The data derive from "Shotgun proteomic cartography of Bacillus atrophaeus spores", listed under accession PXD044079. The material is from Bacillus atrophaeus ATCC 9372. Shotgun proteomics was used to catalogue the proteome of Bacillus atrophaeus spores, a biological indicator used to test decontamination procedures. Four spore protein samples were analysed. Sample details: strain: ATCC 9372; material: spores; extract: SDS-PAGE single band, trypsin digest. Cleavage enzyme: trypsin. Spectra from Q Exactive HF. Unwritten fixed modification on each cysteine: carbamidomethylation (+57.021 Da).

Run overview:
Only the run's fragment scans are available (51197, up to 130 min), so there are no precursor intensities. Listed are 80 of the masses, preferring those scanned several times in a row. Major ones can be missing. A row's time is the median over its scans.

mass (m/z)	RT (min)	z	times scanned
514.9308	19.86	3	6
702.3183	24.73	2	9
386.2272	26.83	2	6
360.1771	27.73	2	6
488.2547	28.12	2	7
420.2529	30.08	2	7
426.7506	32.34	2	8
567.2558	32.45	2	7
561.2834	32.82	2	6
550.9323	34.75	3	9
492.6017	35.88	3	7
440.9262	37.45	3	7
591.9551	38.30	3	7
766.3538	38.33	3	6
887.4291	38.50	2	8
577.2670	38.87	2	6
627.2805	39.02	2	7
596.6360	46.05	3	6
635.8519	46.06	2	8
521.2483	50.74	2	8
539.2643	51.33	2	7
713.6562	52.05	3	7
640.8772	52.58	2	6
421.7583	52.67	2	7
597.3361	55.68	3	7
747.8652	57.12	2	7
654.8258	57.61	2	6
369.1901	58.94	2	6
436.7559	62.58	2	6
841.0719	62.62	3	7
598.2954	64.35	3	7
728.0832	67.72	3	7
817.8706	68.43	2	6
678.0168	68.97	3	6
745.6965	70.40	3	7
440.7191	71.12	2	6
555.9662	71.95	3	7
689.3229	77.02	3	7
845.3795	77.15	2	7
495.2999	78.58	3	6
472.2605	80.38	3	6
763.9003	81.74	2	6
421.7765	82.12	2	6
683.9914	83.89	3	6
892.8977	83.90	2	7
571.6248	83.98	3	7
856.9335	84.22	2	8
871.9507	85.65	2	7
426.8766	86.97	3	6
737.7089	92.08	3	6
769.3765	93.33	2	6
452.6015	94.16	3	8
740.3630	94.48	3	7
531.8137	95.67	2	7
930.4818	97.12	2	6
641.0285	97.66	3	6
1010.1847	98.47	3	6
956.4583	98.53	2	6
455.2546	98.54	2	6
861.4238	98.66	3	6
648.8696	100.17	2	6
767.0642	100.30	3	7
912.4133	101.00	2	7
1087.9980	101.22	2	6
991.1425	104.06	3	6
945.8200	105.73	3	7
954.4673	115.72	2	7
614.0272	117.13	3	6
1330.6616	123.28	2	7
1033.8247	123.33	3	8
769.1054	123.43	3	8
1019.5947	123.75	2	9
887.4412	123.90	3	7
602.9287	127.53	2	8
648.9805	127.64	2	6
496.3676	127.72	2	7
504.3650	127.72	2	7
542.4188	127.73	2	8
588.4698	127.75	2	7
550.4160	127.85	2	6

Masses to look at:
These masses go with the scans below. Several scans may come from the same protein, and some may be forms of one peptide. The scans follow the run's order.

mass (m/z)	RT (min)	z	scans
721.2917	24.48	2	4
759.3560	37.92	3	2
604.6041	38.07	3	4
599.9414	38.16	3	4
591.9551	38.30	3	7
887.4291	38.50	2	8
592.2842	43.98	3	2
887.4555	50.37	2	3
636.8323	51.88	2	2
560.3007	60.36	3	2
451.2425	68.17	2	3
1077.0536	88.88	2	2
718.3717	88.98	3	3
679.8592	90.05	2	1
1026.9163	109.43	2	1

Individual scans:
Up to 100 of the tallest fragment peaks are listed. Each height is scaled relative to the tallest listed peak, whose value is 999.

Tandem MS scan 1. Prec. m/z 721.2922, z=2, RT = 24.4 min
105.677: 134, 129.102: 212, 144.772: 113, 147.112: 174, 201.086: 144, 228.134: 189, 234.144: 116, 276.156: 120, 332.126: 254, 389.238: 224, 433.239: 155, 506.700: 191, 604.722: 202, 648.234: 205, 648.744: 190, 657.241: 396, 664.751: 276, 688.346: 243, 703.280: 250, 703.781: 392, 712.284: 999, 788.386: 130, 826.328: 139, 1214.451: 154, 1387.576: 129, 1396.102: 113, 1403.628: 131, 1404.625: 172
Plausible peptides:
- INSDGEPEEGAASK + a calcium ion in place of two protons (+37.947 Da) (site open), very likely
From: Oligopeptide ABC transporter (Binding lipoprotein) (BATR1942_03350, A0ABM5LUU7)
Peak annotations: 129.102 -> y1-H2O, 147.112 -> y1, 228.134 -> b2, 234.144 -> y2, 433.239 -> y5, 506.700 -> y10²⁺, 664.751 -> y13²⁺, 712.284 -> precursor-H2O²⁺, 826.328 -> y8, 1214.451 -> y12

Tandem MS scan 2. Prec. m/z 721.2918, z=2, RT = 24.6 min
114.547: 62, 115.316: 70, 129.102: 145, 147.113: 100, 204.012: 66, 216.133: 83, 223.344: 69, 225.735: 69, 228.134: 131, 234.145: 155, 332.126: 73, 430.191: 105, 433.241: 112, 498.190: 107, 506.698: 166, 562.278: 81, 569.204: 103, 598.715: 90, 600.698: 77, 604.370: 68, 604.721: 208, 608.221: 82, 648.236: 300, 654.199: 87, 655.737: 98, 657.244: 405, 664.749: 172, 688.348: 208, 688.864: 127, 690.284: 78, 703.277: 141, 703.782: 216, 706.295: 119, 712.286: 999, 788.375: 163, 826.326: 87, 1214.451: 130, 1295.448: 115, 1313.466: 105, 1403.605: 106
Same precursor as scan 1 and at about the same time. A modification may sit on another residue here, which would move the fragments between the two sites. The peaks in common include that scan's b2, y1, y2, y5, y10²⁺, y12 and y13²⁺.
Plausible peptides:
- INSDGEPEEGAASK with a calcium ion in place of two protons (+37.947 Da); the site is not settled, very likely
From: Oligopeptide ABC transporter (Binding lipoprotein) (BATR1942_03350, A0ABM5LUU7)
Peak annotations: 129.102 -> y1-H2O, 147.113 -> y1, 216.133 -> y2-H2O, 228.134 -> b2, 234.145 -> y2, 430.191 -> b4, 433.241 -> y5, 498.190 -> y10-NH3²⁺, 506.698 -> y10²⁺, 562.278 -> y6, 598.715 -> y12-H2O²⁺, 654.199 -> b6, 655.737 -> y13-H2O²⁺, 664.749 -> y13²⁺, 712.286 -> precursor-H2O²⁺, 788.375 -> y8, 1214.451 -> y12, 1295.448 -> b13

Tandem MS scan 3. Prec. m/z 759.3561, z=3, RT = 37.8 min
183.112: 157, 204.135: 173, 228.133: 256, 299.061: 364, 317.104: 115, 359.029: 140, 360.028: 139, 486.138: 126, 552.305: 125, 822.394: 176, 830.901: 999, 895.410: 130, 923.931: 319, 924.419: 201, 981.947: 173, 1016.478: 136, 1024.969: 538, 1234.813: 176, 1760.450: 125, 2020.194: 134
Plausible peptides:
- INSDGEPEEGAASKIEKSDDGK, toss-up
From: Oligopeptide ABC transporter (Binding lipoprotein) (BATR1942_03350, A0ABM5LUU7), if the peptide is right
Peak annotations: 204.135 -> y2, 228.133 -> b2, 822.394 -> y16-NH3²⁺, 830.901 -> y16²⁺, 895.410 -> y17²⁺, 923.931 -> y18²⁺, 1024.969 -> y20²⁺

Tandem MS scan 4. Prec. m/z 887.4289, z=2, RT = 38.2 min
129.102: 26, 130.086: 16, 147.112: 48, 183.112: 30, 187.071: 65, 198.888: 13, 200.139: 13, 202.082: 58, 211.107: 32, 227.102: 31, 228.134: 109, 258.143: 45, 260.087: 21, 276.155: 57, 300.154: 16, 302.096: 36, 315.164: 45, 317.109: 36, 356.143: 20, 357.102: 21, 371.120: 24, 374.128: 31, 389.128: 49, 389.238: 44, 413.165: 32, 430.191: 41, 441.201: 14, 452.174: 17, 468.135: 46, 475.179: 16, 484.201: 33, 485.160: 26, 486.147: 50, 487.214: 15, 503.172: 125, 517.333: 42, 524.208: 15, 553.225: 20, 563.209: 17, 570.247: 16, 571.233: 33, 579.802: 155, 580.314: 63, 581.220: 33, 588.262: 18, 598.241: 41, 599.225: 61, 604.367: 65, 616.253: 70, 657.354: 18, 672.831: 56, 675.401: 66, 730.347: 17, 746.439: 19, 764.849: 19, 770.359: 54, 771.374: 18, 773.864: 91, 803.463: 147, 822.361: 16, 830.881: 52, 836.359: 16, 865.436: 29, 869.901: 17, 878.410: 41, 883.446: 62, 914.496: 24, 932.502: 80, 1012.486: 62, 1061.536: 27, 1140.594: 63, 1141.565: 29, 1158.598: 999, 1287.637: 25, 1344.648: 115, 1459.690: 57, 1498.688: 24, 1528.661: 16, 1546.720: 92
Compared with scan 1, the neutral mass is about 332.27 Da heavier. The peaks in common include scan 1's b2 and y1. Shifted by that mass, divided by the ion's charge: that scan's y8 to 1158.598 (y11 here), y10²⁺ to 672.831 (y13²⁺ here), y12 to 1546.720 (y15 here), y13²⁺ to 830.881 (y16²⁺ here).
Plausible peptides:
- INSDGEPEEGAASKIEK, near certain
From: Oligopeptide ABC transporter (Binding lipoprotein) (BATR1942_03350, A0ABM5LUU7)
Peak annotations: 129.102 -> y1-H2O, 130.086 -> y1-NH3, 147.112 -> y1, 187.071 -> int(GE), 200.139 -> a2, 202.082 -> int(NS), 211.107 -> b2-NH3, 227.102 -> int(EP), 228.134 -> b2, 258.143 -> y2-H2O, 260.087 -> int(SDG), 276.155 -> y2, 302.096 -> int(DGE), 315.164 -> b3, 317.109 -> int(NSD), 356.143 -> int(EPE), 374.128 -> int(NSDG), 389.128 -> int(SDGE), 389.238 -> y3, 413.165 -> b4-NH3, 430.191 -> b4, 484.201 -> int(PEEGA), 487.214 -> b5, 517.333 -> y4, 579.802 -> y11²⁺, 588.262 -> a6, 598.241 -> b6-H2O, 599.225 -> b6-NH3, 604.367 -> y5, 616.253 -> b6, 672.831 -> y13²⁺, 675.401 -> y6, 730.347 -> y14²⁺, 746.439 -> y7, 773.864 -> y15²⁺, 803.463 -> y8, 830.881 -> y16²⁺, 914.496 -> y9-H2O, 932.502 -> y9, 1061.536 -> y10, 1140.594 -> y11-H2O, 1141.565 -> y11-NH3, 1158.598 -> y11, 1287.637 -> y12, 1344.648 -> y13, 1459.690 -> y14, 1498.688 -> b15, 1546.720 -> y15

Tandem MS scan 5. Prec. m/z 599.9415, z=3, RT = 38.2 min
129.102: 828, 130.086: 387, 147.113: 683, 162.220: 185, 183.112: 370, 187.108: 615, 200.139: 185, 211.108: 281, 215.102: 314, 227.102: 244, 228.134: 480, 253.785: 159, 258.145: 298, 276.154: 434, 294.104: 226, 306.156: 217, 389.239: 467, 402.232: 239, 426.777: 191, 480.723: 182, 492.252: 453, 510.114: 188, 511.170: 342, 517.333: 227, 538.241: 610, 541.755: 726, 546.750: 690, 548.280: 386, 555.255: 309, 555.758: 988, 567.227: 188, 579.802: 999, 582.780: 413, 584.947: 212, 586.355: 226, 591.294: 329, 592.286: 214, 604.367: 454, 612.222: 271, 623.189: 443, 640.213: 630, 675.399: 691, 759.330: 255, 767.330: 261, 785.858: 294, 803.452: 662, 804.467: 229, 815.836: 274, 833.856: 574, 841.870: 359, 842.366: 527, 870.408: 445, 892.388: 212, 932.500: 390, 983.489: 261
Compared with scan 4, this peptide measures about 23.96 Da heavier. Recurring here: scan 4's y2, y3, y4, y5, y6, y8, y9 and y11²⁺. Moved by the same mass: scan 4's b5 to 511.170, b6 to 640.213.
Plausible peptides:
- INSDGEPEEGAASKIEK, carrying an aluminium ion in place of three protons (+23.958 Da) at an undetermined site, very likely
From: Oligopeptide ABC transporter (Binding lipoprotein) (BATR1942_03350, A0ABM5LUU7)
Peak annotations: 129.102 -> y1-H2O, 130.086 -> y1-NH3, 147.113 -> y1, 200.139 -> a2, 211.108 -> b2-NH3, 227.102 -> int(EP), 228.134 -> b2, 258.145 -> y2-H2O, 276.154 -> y2, 389.239 -> y3, 402.232 -> y8²⁺, 511.170 -> b5, 517.333 -> y4, 579.802 -> y11²⁺, 586.355 -> y5-H2O, 604.367 -> y5, 612.222 -> a6, 623.189 -> b6-NH3, 640.213 -> b6, 675.399 -> y6, 803.452 -> y8, 833.856 -> y16-H2O²⁺, 932.500 -> y9

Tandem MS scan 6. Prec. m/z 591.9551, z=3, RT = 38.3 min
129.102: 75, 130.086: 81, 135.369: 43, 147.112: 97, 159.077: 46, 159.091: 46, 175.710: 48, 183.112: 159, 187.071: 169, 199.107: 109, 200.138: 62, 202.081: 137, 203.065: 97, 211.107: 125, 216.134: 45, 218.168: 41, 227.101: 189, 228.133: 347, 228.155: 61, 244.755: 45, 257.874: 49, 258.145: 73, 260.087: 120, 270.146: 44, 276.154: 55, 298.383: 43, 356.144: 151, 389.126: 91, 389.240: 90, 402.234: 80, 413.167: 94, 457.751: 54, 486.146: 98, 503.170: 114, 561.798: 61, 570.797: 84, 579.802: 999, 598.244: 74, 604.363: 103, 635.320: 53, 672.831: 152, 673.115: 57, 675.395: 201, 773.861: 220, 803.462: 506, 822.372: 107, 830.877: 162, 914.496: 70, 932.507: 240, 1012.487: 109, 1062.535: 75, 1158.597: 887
The same neutral mass as scan 4, at another charge and at about the same time. The peaks in common include scan 4's y6, y8, y9, y11, y11²⁺, y13²⁺, y15²⁺ and y16²⁺.
Plausible peptides:
- INSDGEPEEGAASKIEK, near certain
From: Oligopeptide ABC transporter (Binding lipoprotein) (BATR1942_03350, A0ABM5LUU7)
Peak annotations: 129.102 -> y1-H2O, 130.086 -> y1-NH3, 147.112 -> y1, 159.077 -> int(AS), 187.071 -> int(GE), 199.107 -> int(EP-CO), 200.138 -> a2, 202.081 -> int(NS), 203.065 -> int(SD), 211.107 -> b2-NH3, 216.134 -> int(SK), 227.101 -> int(EP), 228.133 -> b2, 258.145 -> y2-H2O, 260.087 -> int(SDG), 276.154 -> y2, 356.144 -> int(EPE), 389.126 -> int(SDGE), 389.240 -> y3, 402.234 -> y8²⁺, 413.167 -> b4-NH3, 457.751 -> y9-H2O²⁺, 570.797 -> y11-H2O²⁺, 579.802 -> y11²⁺, 598.244 -> b6-H2O, 604.363 -> y5, 635.320 -> y12-H2O²⁺, 672.831 -> y13²⁺, 675.395 -> y6, 773.861 -> y15²⁺, 803.462 -> y8, 822.372 -> y16-NH3²⁺, 830.877 -> y16²⁺, 914.496 -> y9-H2O, 932.507 -> y9, 1158.597 -> y11

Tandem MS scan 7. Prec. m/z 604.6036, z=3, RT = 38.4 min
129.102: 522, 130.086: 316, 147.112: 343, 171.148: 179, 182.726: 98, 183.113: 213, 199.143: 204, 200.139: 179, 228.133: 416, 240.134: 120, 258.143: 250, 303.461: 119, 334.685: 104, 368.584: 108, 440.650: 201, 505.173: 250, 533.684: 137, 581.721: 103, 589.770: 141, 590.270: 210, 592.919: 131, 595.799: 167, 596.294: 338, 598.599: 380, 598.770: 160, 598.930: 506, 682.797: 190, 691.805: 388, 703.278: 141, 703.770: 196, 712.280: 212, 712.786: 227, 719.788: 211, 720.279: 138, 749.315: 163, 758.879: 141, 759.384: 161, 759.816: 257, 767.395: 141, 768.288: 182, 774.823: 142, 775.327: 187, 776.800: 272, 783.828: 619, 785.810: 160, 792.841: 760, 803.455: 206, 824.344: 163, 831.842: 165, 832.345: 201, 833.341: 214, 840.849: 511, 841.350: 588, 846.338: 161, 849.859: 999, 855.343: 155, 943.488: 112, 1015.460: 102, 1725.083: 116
Relative to scan 6, this peptide measures about 37.95 Da heavier. Shared peaks include that scan's b2, y1 and y8. Shifted by that mass, divided by the ion's charge: that scan's y11²⁺ to 598.770, y13²⁺ to 691.805, y15²⁺ to 792.841, y16²⁺ to 849.859.
Plausible peptides:
- INSDGEPEEGAASKIEK + a calcium ion in place of two protons (+37.947 Da) (site open), very likely
From: Oligopeptide ABC transporter (Binding lipoprotein) (BATR1942_03350, A0ABM5LUU7)
Peak annotations: 129.102 -> y1-H2O, 130.086 -> y1-NH3, 147.112 -> y1, 200.139 -> a2, 228.133 -> b2, 258.143 -> y2-H2O, 589.770 -> y11-H2O²⁺, 590.270 -> y11-NH3²⁺, 598.599 -> precursor-H2O³⁺, 598.770 -> y11²⁺, 598.930 -> precursor-NH3³⁺, 682.797 -> y13-H2O²⁺, 691.805 -> y13²⁺, 703.278 -> b14-H2O²⁺, 703.770 -> b14-NH3²⁺, 712.280 -> b14²⁺, 712.786 -> b14²⁺ M+1, 749.315 -> y14²⁺, 759.816 -> b15-H2O²⁺, 783.828 -> y15-H2O²⁺, 792.841 -> y15²⁺, 803.455 -> y8, 824.344 -> b16-H2O²⁺, 833.341 -> b16²⁺, 840.849 -> y16-H2O²⁺, 841.350 -> y16-NH3²⁺, 849.859 -> y16²⁺

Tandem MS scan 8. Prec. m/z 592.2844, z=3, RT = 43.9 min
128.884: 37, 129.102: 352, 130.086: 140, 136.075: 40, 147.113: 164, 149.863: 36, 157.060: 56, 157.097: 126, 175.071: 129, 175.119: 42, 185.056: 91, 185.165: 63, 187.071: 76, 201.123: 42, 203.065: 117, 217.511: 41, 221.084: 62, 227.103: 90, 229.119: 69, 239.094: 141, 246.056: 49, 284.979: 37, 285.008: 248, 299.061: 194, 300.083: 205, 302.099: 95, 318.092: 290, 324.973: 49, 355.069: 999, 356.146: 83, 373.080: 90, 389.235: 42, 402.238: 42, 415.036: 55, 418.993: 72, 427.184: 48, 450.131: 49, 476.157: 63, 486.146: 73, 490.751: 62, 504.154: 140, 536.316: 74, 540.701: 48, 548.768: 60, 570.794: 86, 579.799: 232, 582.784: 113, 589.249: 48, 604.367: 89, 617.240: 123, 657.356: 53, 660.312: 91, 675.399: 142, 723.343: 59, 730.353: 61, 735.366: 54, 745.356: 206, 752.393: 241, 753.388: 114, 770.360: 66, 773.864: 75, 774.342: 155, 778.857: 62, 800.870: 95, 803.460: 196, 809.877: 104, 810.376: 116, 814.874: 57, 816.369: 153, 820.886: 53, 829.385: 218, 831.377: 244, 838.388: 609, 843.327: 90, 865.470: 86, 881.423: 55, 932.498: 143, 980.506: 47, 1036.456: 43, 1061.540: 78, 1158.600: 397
Relative to scan 6, the neutral mass is about 0.99 Da heavier. Shared peaks include scan 6's y5, y6, y8, y8²⁺, y9, y11, y11²⁺ and y15²⁺. Moved by the same mass, divided by the ion's charge: scan 6's b2 to 229.119, y16²⁺ to 831.377.
Plausible peptides:
- IN(deam)SDGEPEEGAASKIEK, near certain
From: Oligopeptide ABC transporter (Binding lipoprotein) (BATR1942_03350, A0ABM5LUU7)
Peak annotations: 129.102 -> y1-H2O, 130.086 -> y1-NH3, 147.113 -> y1, 201.123 -> a2, 229.119 -> b2, 300.083 -> int(N(deam)SD-H2O), 302.099 -> int(DGE), 318.092 -> int(N(deam)SD), 356.146 -> int(EPE), 389.235 -> y3, 402.238 -> y8²⁺, 570.794 -> y11-H2O²⁺, 579.799 -> y11²⁺, 589.249 -> a6, 604.367 -> y5, 617.240 -> b6, 675.399 -> y6, 730.353 -> y14²⁺, 773.864 -> y15²⁺, 803.460 -> y8, 814.874 -> b16²⁺, 831.377 -> y16²⁺, 843.327 -> b8, 932.498 -> y9, 1061.540 -> y10, 1158.600 -> y11

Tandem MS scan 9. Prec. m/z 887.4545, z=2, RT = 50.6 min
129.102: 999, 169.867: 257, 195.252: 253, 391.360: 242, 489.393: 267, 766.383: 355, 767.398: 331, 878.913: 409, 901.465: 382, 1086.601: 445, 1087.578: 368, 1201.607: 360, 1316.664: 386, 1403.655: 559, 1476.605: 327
Plausible peptides:
- IEKSDDGKTYTFTIR, very likely
From: Oligopeptide ABC transporter (Binding lipoprotein) (BATR1942_03350, A0ABM5LUU7)
Peak annotations: 766.383 -> y13²⁺, 901.465 -> y7, 1086.601 -> y9, 1201.607 -> y10, 1316.664 -> y11, 1403.655 -> y12

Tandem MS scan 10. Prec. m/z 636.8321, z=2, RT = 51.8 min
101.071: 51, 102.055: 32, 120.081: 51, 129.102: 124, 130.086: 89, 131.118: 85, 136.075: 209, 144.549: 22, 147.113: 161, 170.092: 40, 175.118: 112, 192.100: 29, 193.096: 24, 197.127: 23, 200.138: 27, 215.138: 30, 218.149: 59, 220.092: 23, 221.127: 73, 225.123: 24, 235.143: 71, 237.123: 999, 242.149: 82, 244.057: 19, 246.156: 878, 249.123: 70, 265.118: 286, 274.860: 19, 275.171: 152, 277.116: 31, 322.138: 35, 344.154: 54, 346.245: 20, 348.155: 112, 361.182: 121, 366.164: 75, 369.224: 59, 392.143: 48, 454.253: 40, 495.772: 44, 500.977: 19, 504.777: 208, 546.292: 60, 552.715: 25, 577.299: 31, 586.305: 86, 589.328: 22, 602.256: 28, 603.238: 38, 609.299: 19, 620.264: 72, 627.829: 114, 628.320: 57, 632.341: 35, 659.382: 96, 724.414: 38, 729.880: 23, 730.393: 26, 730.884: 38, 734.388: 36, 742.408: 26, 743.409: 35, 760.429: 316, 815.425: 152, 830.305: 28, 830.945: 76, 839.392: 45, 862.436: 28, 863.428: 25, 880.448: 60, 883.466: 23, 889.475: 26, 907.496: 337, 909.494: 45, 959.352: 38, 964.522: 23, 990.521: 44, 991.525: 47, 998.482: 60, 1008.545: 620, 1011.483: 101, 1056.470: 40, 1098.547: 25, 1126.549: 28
Plausible peptides:
- TYTFTIRDGAK, near certain
From: Oligopeptide ABC transporter (Binding lipoprotein) (BATR1942_03350, A0ABM5LUU7)
Peak annotations: 120.081 -> imm(F), 129.102 -> y1-H2O, 130.086 -> y1-NH3, 136.075 -> imm(Y), 147.113 -> y1, 197.127 -> int(TI-H2O), 200.138 -> y2-H2O, 215.138 -> int(TI), 218.149 -> y2, 221.127 -> int(TF-CO), 237.123 -> a2, 249.123 -> int(TF), 265.118 -> b2, 275.171 -> y3, 348.155 -> b3-H2O, 366.164 -> b3, 454.253 -> y8²⁺, 495.772 -> y9-H2O²⁺, 504.777 -> y9²⁺, 546.292 -> y5, 577.299 -> y10-H2O²⁺, 586.305 -> y10²⁺, 627.829 -> precursor-H2O²⁺, 628.320 -> precursor-NH3²⁺, 659.382 -> y6, 743.409 -> y7-NH3, 760.429 -> y7, 883.466 -> b7, 907.496 -> y8, 991.525 -> y9-NH3, 998.482 -> b8, 1008.545 -> y9, 1126.549 -> b10

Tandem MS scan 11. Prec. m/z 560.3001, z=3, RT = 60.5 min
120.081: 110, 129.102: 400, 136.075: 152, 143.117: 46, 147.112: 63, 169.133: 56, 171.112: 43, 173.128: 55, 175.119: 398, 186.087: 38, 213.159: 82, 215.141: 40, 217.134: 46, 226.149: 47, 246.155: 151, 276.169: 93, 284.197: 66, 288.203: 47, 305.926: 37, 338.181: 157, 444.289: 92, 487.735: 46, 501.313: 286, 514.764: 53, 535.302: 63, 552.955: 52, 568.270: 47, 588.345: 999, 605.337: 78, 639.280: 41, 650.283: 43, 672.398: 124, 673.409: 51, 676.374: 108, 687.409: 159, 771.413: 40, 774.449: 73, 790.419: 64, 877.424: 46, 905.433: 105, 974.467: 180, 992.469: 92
Plausible peptides:
- SLHPGLANDSVSGGVIR, near certain
From: Oligopeptide ABC transporter (Binding lipoprotein) (BATR1942_03350, A0ABM5LUU7)
Peak annotations: 143.117 -> int(GL-CO), 171.112 -> int(GL), 173.128 -> a2, 175.119 -> y1, 186.087 -> int(AN), 213.159 -> int(VI), 288.203 -> y2, 338.181 -> b3, 444.289 -> y4, 487.735 -> b10-H2O²⁺, 501.313 -> y5, 568.270 -> int(PGLAND), 588.345 -> y6, 605.337 -> b6, 676.374 -> b7, 687.409 -> y7, 774.449 -> y8, 790.419 -> b8, 905.433 -> b9, 974.467 -> b10-H2O, 992.469 -> b10

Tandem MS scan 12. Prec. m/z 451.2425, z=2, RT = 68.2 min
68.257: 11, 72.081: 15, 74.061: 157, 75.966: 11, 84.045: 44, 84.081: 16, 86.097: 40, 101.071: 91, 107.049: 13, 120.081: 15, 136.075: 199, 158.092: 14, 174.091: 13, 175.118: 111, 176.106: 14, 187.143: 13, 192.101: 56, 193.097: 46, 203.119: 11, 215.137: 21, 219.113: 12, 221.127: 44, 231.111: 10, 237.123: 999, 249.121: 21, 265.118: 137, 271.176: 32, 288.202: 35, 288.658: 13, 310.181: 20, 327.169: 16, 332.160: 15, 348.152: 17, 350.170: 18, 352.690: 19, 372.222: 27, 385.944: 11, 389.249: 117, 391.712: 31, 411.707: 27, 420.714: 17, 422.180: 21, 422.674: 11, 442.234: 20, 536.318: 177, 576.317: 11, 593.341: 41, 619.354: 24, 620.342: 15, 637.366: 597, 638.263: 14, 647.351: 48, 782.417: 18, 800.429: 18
Compared with scan 10, this peptide measures about 371.18 Da lighter. Shared peaks include that scan's b2. Moved by the same mass: that scan's y5 to 175.118 (y1 here), y6 to 288.202 (y2 here), y7 to 389.249 (y3 here), y8 to 536.318 (y4 here), y9 to 637.366 (y5 here).
Plausible peptides:
- TYTFTIR, near certain
From: Oligopeptide ABC transporter (Binding lipoprotein) (BATR1942_03350, A0ABM5LUU7)
Peak annotations: 74.061 -> a1, 86.097 -> imm(L/I), 120.081 -> imm(F), 136.075 -> imm(Y), 158.092 -> y1-NH3, 175.118 -> y1, 187.143 -> int(TI-CO), 215.137 -> int(TI), 221.127 -> int(TF-CO), 231.111 -> int(TF-H2O), 237.123 -> a2, 249.121 -> int(TF), 265.118 -> b2, 271.176 -> y2-NH3, 288.202 -> y2, 310.181 -> y5-H2O²⁺, 332.160 -> int(TFT-H2O), 348.152 -> b3-H2O, 350.170 -> int(TFT), 372.222 -> y3-NH3, 389.249 -> y3, 391.712 -> y6-H2O²⁺, 442.234 -> precursor-H2O²⁺, 536.318 -> y4, 619.354 -> y5-H2O, 620.342 -> y5-NH3, 637.366 -> y5, 782.417 -> y6-H2O, 800.429 -> y6

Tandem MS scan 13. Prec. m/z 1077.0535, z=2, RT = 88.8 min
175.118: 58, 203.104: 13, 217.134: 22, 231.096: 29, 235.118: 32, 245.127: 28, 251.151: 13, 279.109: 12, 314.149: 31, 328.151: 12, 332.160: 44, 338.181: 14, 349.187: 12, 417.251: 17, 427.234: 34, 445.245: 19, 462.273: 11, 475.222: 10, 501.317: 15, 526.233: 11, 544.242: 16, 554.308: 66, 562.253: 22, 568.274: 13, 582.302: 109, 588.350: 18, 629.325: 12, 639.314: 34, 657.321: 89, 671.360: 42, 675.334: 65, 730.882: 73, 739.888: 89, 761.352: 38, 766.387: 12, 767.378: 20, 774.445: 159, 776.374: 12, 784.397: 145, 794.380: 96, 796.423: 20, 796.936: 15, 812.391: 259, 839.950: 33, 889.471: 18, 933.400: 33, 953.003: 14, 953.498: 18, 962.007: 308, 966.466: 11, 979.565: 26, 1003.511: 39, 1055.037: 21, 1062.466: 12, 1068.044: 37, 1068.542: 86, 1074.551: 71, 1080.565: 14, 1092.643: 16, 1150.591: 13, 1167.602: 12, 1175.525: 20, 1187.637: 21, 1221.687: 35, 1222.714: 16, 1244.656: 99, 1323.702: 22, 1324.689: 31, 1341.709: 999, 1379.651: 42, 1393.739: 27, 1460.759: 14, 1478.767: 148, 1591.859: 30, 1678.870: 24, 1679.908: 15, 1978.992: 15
Relative to scan 11, the neutral mass is about 474.21 Da heavier. The peaks in common include that scan's y1, y5, y6 and y8. Shifted by that mass: that scan's b3 to 812.391 (b7 here), b7 to 1150.591 (b11 here), b9 to 1379.651 (b13 here).
Plausible peptides:
- TEPFSLHPGLANDSVSGGVIR, near certain
From: Oligopeptide ABC transporter (Binding lipoprotein) (BATR1942_03350, A0ABM5LUU7)
Peak annotations: 175.118 -> y1, 203.104 -> a2, 217.134 -> int(PF-CO), 231.096 -> b2, 235.118 -> int(HP), 245.127 -> int(PF), 251.151 -> int(LH), 314.149 -> int(PFS-H2O), 328.151 -> b3, 332.160 -> int(PFS), 338.181 -> int(SLH), 445.245 -> int(PFSL), 475.222 -> b4, 501.317 -> y5, 544.242 -> b5-H2O, 562.253 -> b5, 568.274 -> int(PGLAND), 582.302 -> int(PFSLH), 588.350 -> y6, 657.321 -> b6-H2O, 671.360 -> y14²⁺, 675.334 -> b6, 730.882 -> y15-H2O²⁺, 739.888 -> y15²⁺, 774.445 -> y8, 784.397 -> a7, 794.380 -> b7-H2O, 796.423 -> y16²⁺, 812.391 -> b7, 839.950 -> y17²⁺, 889.471 -> y9, 953.003 -> y19-H2O²⁺, 953.498 -> y19-NH3²⁺, 962.007 -> y19²⁺, 966.466 -> b9, 1003.511 -> y10, 1068.044 -> precursor-H2O²⁺, 1068.542 -> precursor-NH3²⁺, 1074.551 -> y11, 1150.591 -> b11, 1187.637 -> y12, 1244.656 -> y13, 1323.702 -> y14-H2O, 1324.689 -> y14-NH3, 1341.709 -> y14, 1379.651 -> b13, 1460.759 -> y15-H2O, 1478.767 -> y15, 1591.859 -> y16, 1678.870 -> y17, 1978.992 -> b20
Further peaks fit a co-eluting peptide: VFNREDGDELPPGVNQLVR (2+, m/z 1077.55): 761.352 -> b6, 933.400 -> b8, 979.565 -> y9, 1092.643 -> y10, 1175.525 -> b10, 1221.687 -> y11, 1393.739 -> y13

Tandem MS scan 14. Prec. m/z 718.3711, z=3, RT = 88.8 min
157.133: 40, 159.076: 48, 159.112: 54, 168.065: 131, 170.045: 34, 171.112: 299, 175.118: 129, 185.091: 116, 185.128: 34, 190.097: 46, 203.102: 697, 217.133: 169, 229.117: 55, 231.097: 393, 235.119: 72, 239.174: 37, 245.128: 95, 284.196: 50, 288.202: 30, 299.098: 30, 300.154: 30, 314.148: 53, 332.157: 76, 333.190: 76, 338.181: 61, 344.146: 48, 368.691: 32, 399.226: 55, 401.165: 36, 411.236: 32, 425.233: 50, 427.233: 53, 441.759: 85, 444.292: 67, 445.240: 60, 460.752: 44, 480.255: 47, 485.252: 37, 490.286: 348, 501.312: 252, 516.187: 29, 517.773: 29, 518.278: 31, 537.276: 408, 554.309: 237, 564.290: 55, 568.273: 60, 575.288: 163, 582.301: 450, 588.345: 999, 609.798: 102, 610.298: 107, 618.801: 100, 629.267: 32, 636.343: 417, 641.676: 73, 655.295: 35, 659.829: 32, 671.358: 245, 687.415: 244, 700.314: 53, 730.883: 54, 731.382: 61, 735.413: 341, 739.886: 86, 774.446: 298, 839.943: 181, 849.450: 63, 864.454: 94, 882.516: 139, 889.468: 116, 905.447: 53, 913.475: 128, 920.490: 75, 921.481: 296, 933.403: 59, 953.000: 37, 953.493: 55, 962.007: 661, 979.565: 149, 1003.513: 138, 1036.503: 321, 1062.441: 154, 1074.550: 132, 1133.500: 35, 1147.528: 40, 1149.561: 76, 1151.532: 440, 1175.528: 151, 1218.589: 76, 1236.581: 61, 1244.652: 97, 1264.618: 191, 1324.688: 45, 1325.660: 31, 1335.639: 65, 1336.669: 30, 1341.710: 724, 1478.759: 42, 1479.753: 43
The same neutral mass as scan 13, at another charge and at about the same time. The peaks in common include that scan's y11, y13, y14, y14²⁺, y15, y15²⁺, y17²⁺ and y19²⁺.
Plausible peptides:
- TEPFSLHPGLANDSVSGGVIR, near certain
From: Oligopeptide ABC transporter (Binding lipoprotein) (BATR1942_03350, A0ABM5LUU7)
Peak annotations: 157.133 -> int(LA-CO), 171.112 -> int(GL), 175.118 -> y1, 185.128 -> int(LA), 203.102 -> a2, 217.133 -> int(PF-CO), 231.097 -> b2, 235.119 -> int(HP), 245.128 -> int(PF), 288.202 -> y2, 300.154 -> a3, 314.148 -> int(PFS-H2O), 332.157 -> int(PFS), 338.181 -> int(SLH), 444.292 -> y4, 445.240 -> y9²⁺, 485.252 -> int(FSLH), 501.312 -> y5, 568.273 -> int(PGLAND), 582.301 -> int(PFSLH), 588.345 -> y6, 641.676 -> y19³⁺, 671.358 -> y14²⁺, 687.415 -> y7, 730.883 -> y15-H2O²⁺, 731.382 -> y15-NH3²⁺, 739.886 -> y15²⁺, 774.446 -> y8, 839.943 -> y17²⁺, 889.468 -> y9, 913.475 -> y18²⁺, 953.000 -> y19-H2O²⁺, 953.493 -> y19-NH3²⁺, 962.007 -> y19²⁺, 1003.513 -> y10, 1074.550 -> y11, 1244.652 -> y13, 1264.618 -> b12, 1324.688 -> y14-NH3, 1341.710 -> y14, 1478.759 -> y15, 1479.753 -> y15 M+1
Further peaks fit a co-eluting peptide: VFNREDGDELPPGVNQLVR (3+, m/z 718.70): 882.516 -> y8, 933.403 -> b8, 979.565 -> y9, 1062.441 -> b9, 1175.528 -> b10

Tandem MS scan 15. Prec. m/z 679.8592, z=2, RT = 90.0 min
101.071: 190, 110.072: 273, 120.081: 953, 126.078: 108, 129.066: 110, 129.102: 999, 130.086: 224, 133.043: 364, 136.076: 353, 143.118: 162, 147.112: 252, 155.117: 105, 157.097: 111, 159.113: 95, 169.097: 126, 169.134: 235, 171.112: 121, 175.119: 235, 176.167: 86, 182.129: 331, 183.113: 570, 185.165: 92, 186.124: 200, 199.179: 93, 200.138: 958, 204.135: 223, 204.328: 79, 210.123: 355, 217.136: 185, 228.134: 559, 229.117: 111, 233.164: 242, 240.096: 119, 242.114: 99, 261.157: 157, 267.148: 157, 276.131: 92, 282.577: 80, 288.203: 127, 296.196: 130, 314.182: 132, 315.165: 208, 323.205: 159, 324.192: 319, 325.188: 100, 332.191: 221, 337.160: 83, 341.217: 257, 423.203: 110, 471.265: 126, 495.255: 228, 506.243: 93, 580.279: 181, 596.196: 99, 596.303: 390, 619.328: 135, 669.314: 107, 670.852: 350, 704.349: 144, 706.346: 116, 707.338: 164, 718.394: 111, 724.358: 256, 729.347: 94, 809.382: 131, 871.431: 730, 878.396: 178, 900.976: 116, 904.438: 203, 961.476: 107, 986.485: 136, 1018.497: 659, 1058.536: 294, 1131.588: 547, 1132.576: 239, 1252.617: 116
Plausible peptides:
- QVIFFQTYQGK, near certain
From: Regulator of YycFG (BATR1942_18280, A0ABN3ZFH0)
Peak annotations: 101.071 -> a1, 120.081 -> imm(F), 129.102 -> y1-H2O, 130.086 -> y1-NH3, 136.076 -> imm(Y), 147.112 -> y1, 186.124 -> y2-H2O, 200.138 -> a2, 204.135 -> y2, 210.123 -> b2-H2O, 228.134 -> b2, 233.164 -> int(IF-CO), 261.157 -> int(IF), 276.131 -> int(FQ), 314.182 -> y3-H2O, 315.165 -> y3-NH3, 323.205 -> b3-H2O, 324.192 -> b3-NH3, 332.191 -> y3, 341.217 -> b3, 423.203 -> int(FFQ), 471.265 -> b4-NH3, 495.255 -> y4, 596.303 -> y5, 670.852 -> precursor-H2O²⁺, 706.346 -> y6-H2O, 707.338 -> y6-NH3, 724.358 -> y6, 871.431 -> y7, 1018.497 -> y8, 1131.588 -> y9

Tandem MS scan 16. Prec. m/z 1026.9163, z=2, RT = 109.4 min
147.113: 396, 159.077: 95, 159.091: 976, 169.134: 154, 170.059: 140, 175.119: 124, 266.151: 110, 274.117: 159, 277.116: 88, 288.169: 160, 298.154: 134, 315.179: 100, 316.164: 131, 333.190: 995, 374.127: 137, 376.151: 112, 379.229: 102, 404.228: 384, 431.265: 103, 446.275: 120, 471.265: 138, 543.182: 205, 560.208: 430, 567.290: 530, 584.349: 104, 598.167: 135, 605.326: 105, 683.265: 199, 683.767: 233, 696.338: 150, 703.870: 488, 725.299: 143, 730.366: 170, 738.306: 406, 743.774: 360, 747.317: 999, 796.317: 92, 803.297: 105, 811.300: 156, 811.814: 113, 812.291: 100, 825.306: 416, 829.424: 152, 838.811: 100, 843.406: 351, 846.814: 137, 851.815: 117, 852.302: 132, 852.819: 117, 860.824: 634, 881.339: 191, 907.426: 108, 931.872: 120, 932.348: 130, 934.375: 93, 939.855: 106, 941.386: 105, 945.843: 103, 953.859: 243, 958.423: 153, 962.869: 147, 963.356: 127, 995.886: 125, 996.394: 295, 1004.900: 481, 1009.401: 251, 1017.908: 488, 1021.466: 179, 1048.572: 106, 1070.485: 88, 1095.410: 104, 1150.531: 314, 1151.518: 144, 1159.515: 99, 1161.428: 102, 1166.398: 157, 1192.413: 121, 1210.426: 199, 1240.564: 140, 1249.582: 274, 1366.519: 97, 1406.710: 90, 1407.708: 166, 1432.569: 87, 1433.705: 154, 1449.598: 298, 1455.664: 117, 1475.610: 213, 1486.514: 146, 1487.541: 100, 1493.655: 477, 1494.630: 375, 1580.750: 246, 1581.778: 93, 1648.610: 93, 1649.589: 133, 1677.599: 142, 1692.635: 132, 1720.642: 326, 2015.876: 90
Plausible peptides:
- WSNGDPVTAEDFEYAWK with a calcium ion in place of two protons (+37.947 Da); the site is not settled, very likely
From: Oligopeptide ABC transporter (Binding lipoprotein) (BATR1942_03350, A0ABM5LUU7)
Peak annotations: 147.113 -> y1, 159.091 -> imm(W), 274.117 -> b2, 315.179 -> y2-H2O, 316.164 -> y2-NH3, 333.190 -> y2, 404.228 -> y3, 567.290 -> y4, 598.167 -> b5, 696.338 -> y5, 796.317 -> y13-NH3²⁺, 843.406 -> y6, 881.339 -> y15-H2O²⁺, 941.386 -> y7-NH3, 958.423 -> y7, 1017.908 -> precursor-H2O²⁺, 1095.410 -> b10, 1192.413 -> b11-H2O, 1210.426 -> b11, 1455.664 -> y12, 1486.514 -> b13, 1648.610 -> y14-NH3, 1649.589 -> b14, 1692.635 -> a15, 1720.642 -> b15

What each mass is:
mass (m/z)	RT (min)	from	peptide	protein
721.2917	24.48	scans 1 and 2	INSDGEPEEGAASK with a calcium ion in place of two protons (+37.947 Da) (unlocalised)	Oligopeptide ABC transporter (Binding lipoprotein) (A0ABM5LUU7)
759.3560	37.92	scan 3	INSDGEPEEGAASKIEKSDDGK (uncertain)	Oligopeptide ABC transporter (Binding lipoprotein) (A0ABM5LUU7), if the peptide is right
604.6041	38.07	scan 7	INSDGEPEEGAASKIEK with a calcium ion in place of two protons (+37.947 Da); the site is not settled	Oligopeptide ABC transporter (Binding lipoprotein) (A0ABM5LUU7)
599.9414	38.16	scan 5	INSDGEPEEGAASKIEK with an aluminium ion in place of three protons (+23.958 Da) (unlocalised)	Oligopeptide ABC transporter (Binding lipoprotein) (A0ABM5LUU7)
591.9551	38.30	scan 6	INSDGEPEEGAASKIEK	Oligopeptide ABC transporter (Binding lipoprotein) (A0ABM5LUU7)
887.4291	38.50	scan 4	INSDGEPEEGAASKIEK	Oligopeptide ABC transporter (Binding lipoprotein) (A0ABM5LUU7)
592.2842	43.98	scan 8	IN(deam)SDGEPEEGAASKIEK	Oligopeptide ABC transporter (Binding lipoprotein) (A0ABM5LUU7)
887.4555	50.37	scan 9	IEKSDDGKTYTFTIR	Oligopeptide ABC transporter (Binding lipoprotein) (A0ABM5LUU7)
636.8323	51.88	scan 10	TYTFTIRDGAK	Oligopeptide ABC transporter (Binding lipoprotein) (A0ABM5LUU7)
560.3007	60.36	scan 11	SLHPGLANDSVSGGVIR	Oligopeptide ABC transporter (Binding lipoprotein) (A0ABM5LUU7)
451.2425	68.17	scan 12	TYTFTIR	Oligopeptide ABC transporter (Binding lipoprotein) (A0ABM5LUU7)
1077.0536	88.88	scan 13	TEPFSLHPGLANDSVSGGVIR	Oligopeptide ABC transporter (Binding lipoprotein) (A0ABM5LUU7)
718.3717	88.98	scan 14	TEPFSLHPGLANDSVSGGVIR	Oligopeptide ABC transporter (Binding lipoprotein) (A0ABM5LUU7)
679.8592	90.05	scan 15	QVIFFQTYQGK	Regulator of YycFG (A0ABN3ZFH0)
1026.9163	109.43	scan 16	WSNGDPVTAEDFEYAWK with a calcium ion in place of two protons (+37.947 Da); the site is not settled	Oligopeptide ABC transporter (Binding lipoprotein) (A0ABM5LUU7)

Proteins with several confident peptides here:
- Scans 1, 2, 4, 5, 6, 7, 8, 9, 10, 11, 12, 13, 14 and 16: 8 peptides of Oligopeptide ABC transporter (Binding lipoprotein) (BATR1942_03350, A0ABM5LUU7). These scans cover residues 48-68 and 77-126 of its 545 residues. Scan 3 may belong here too.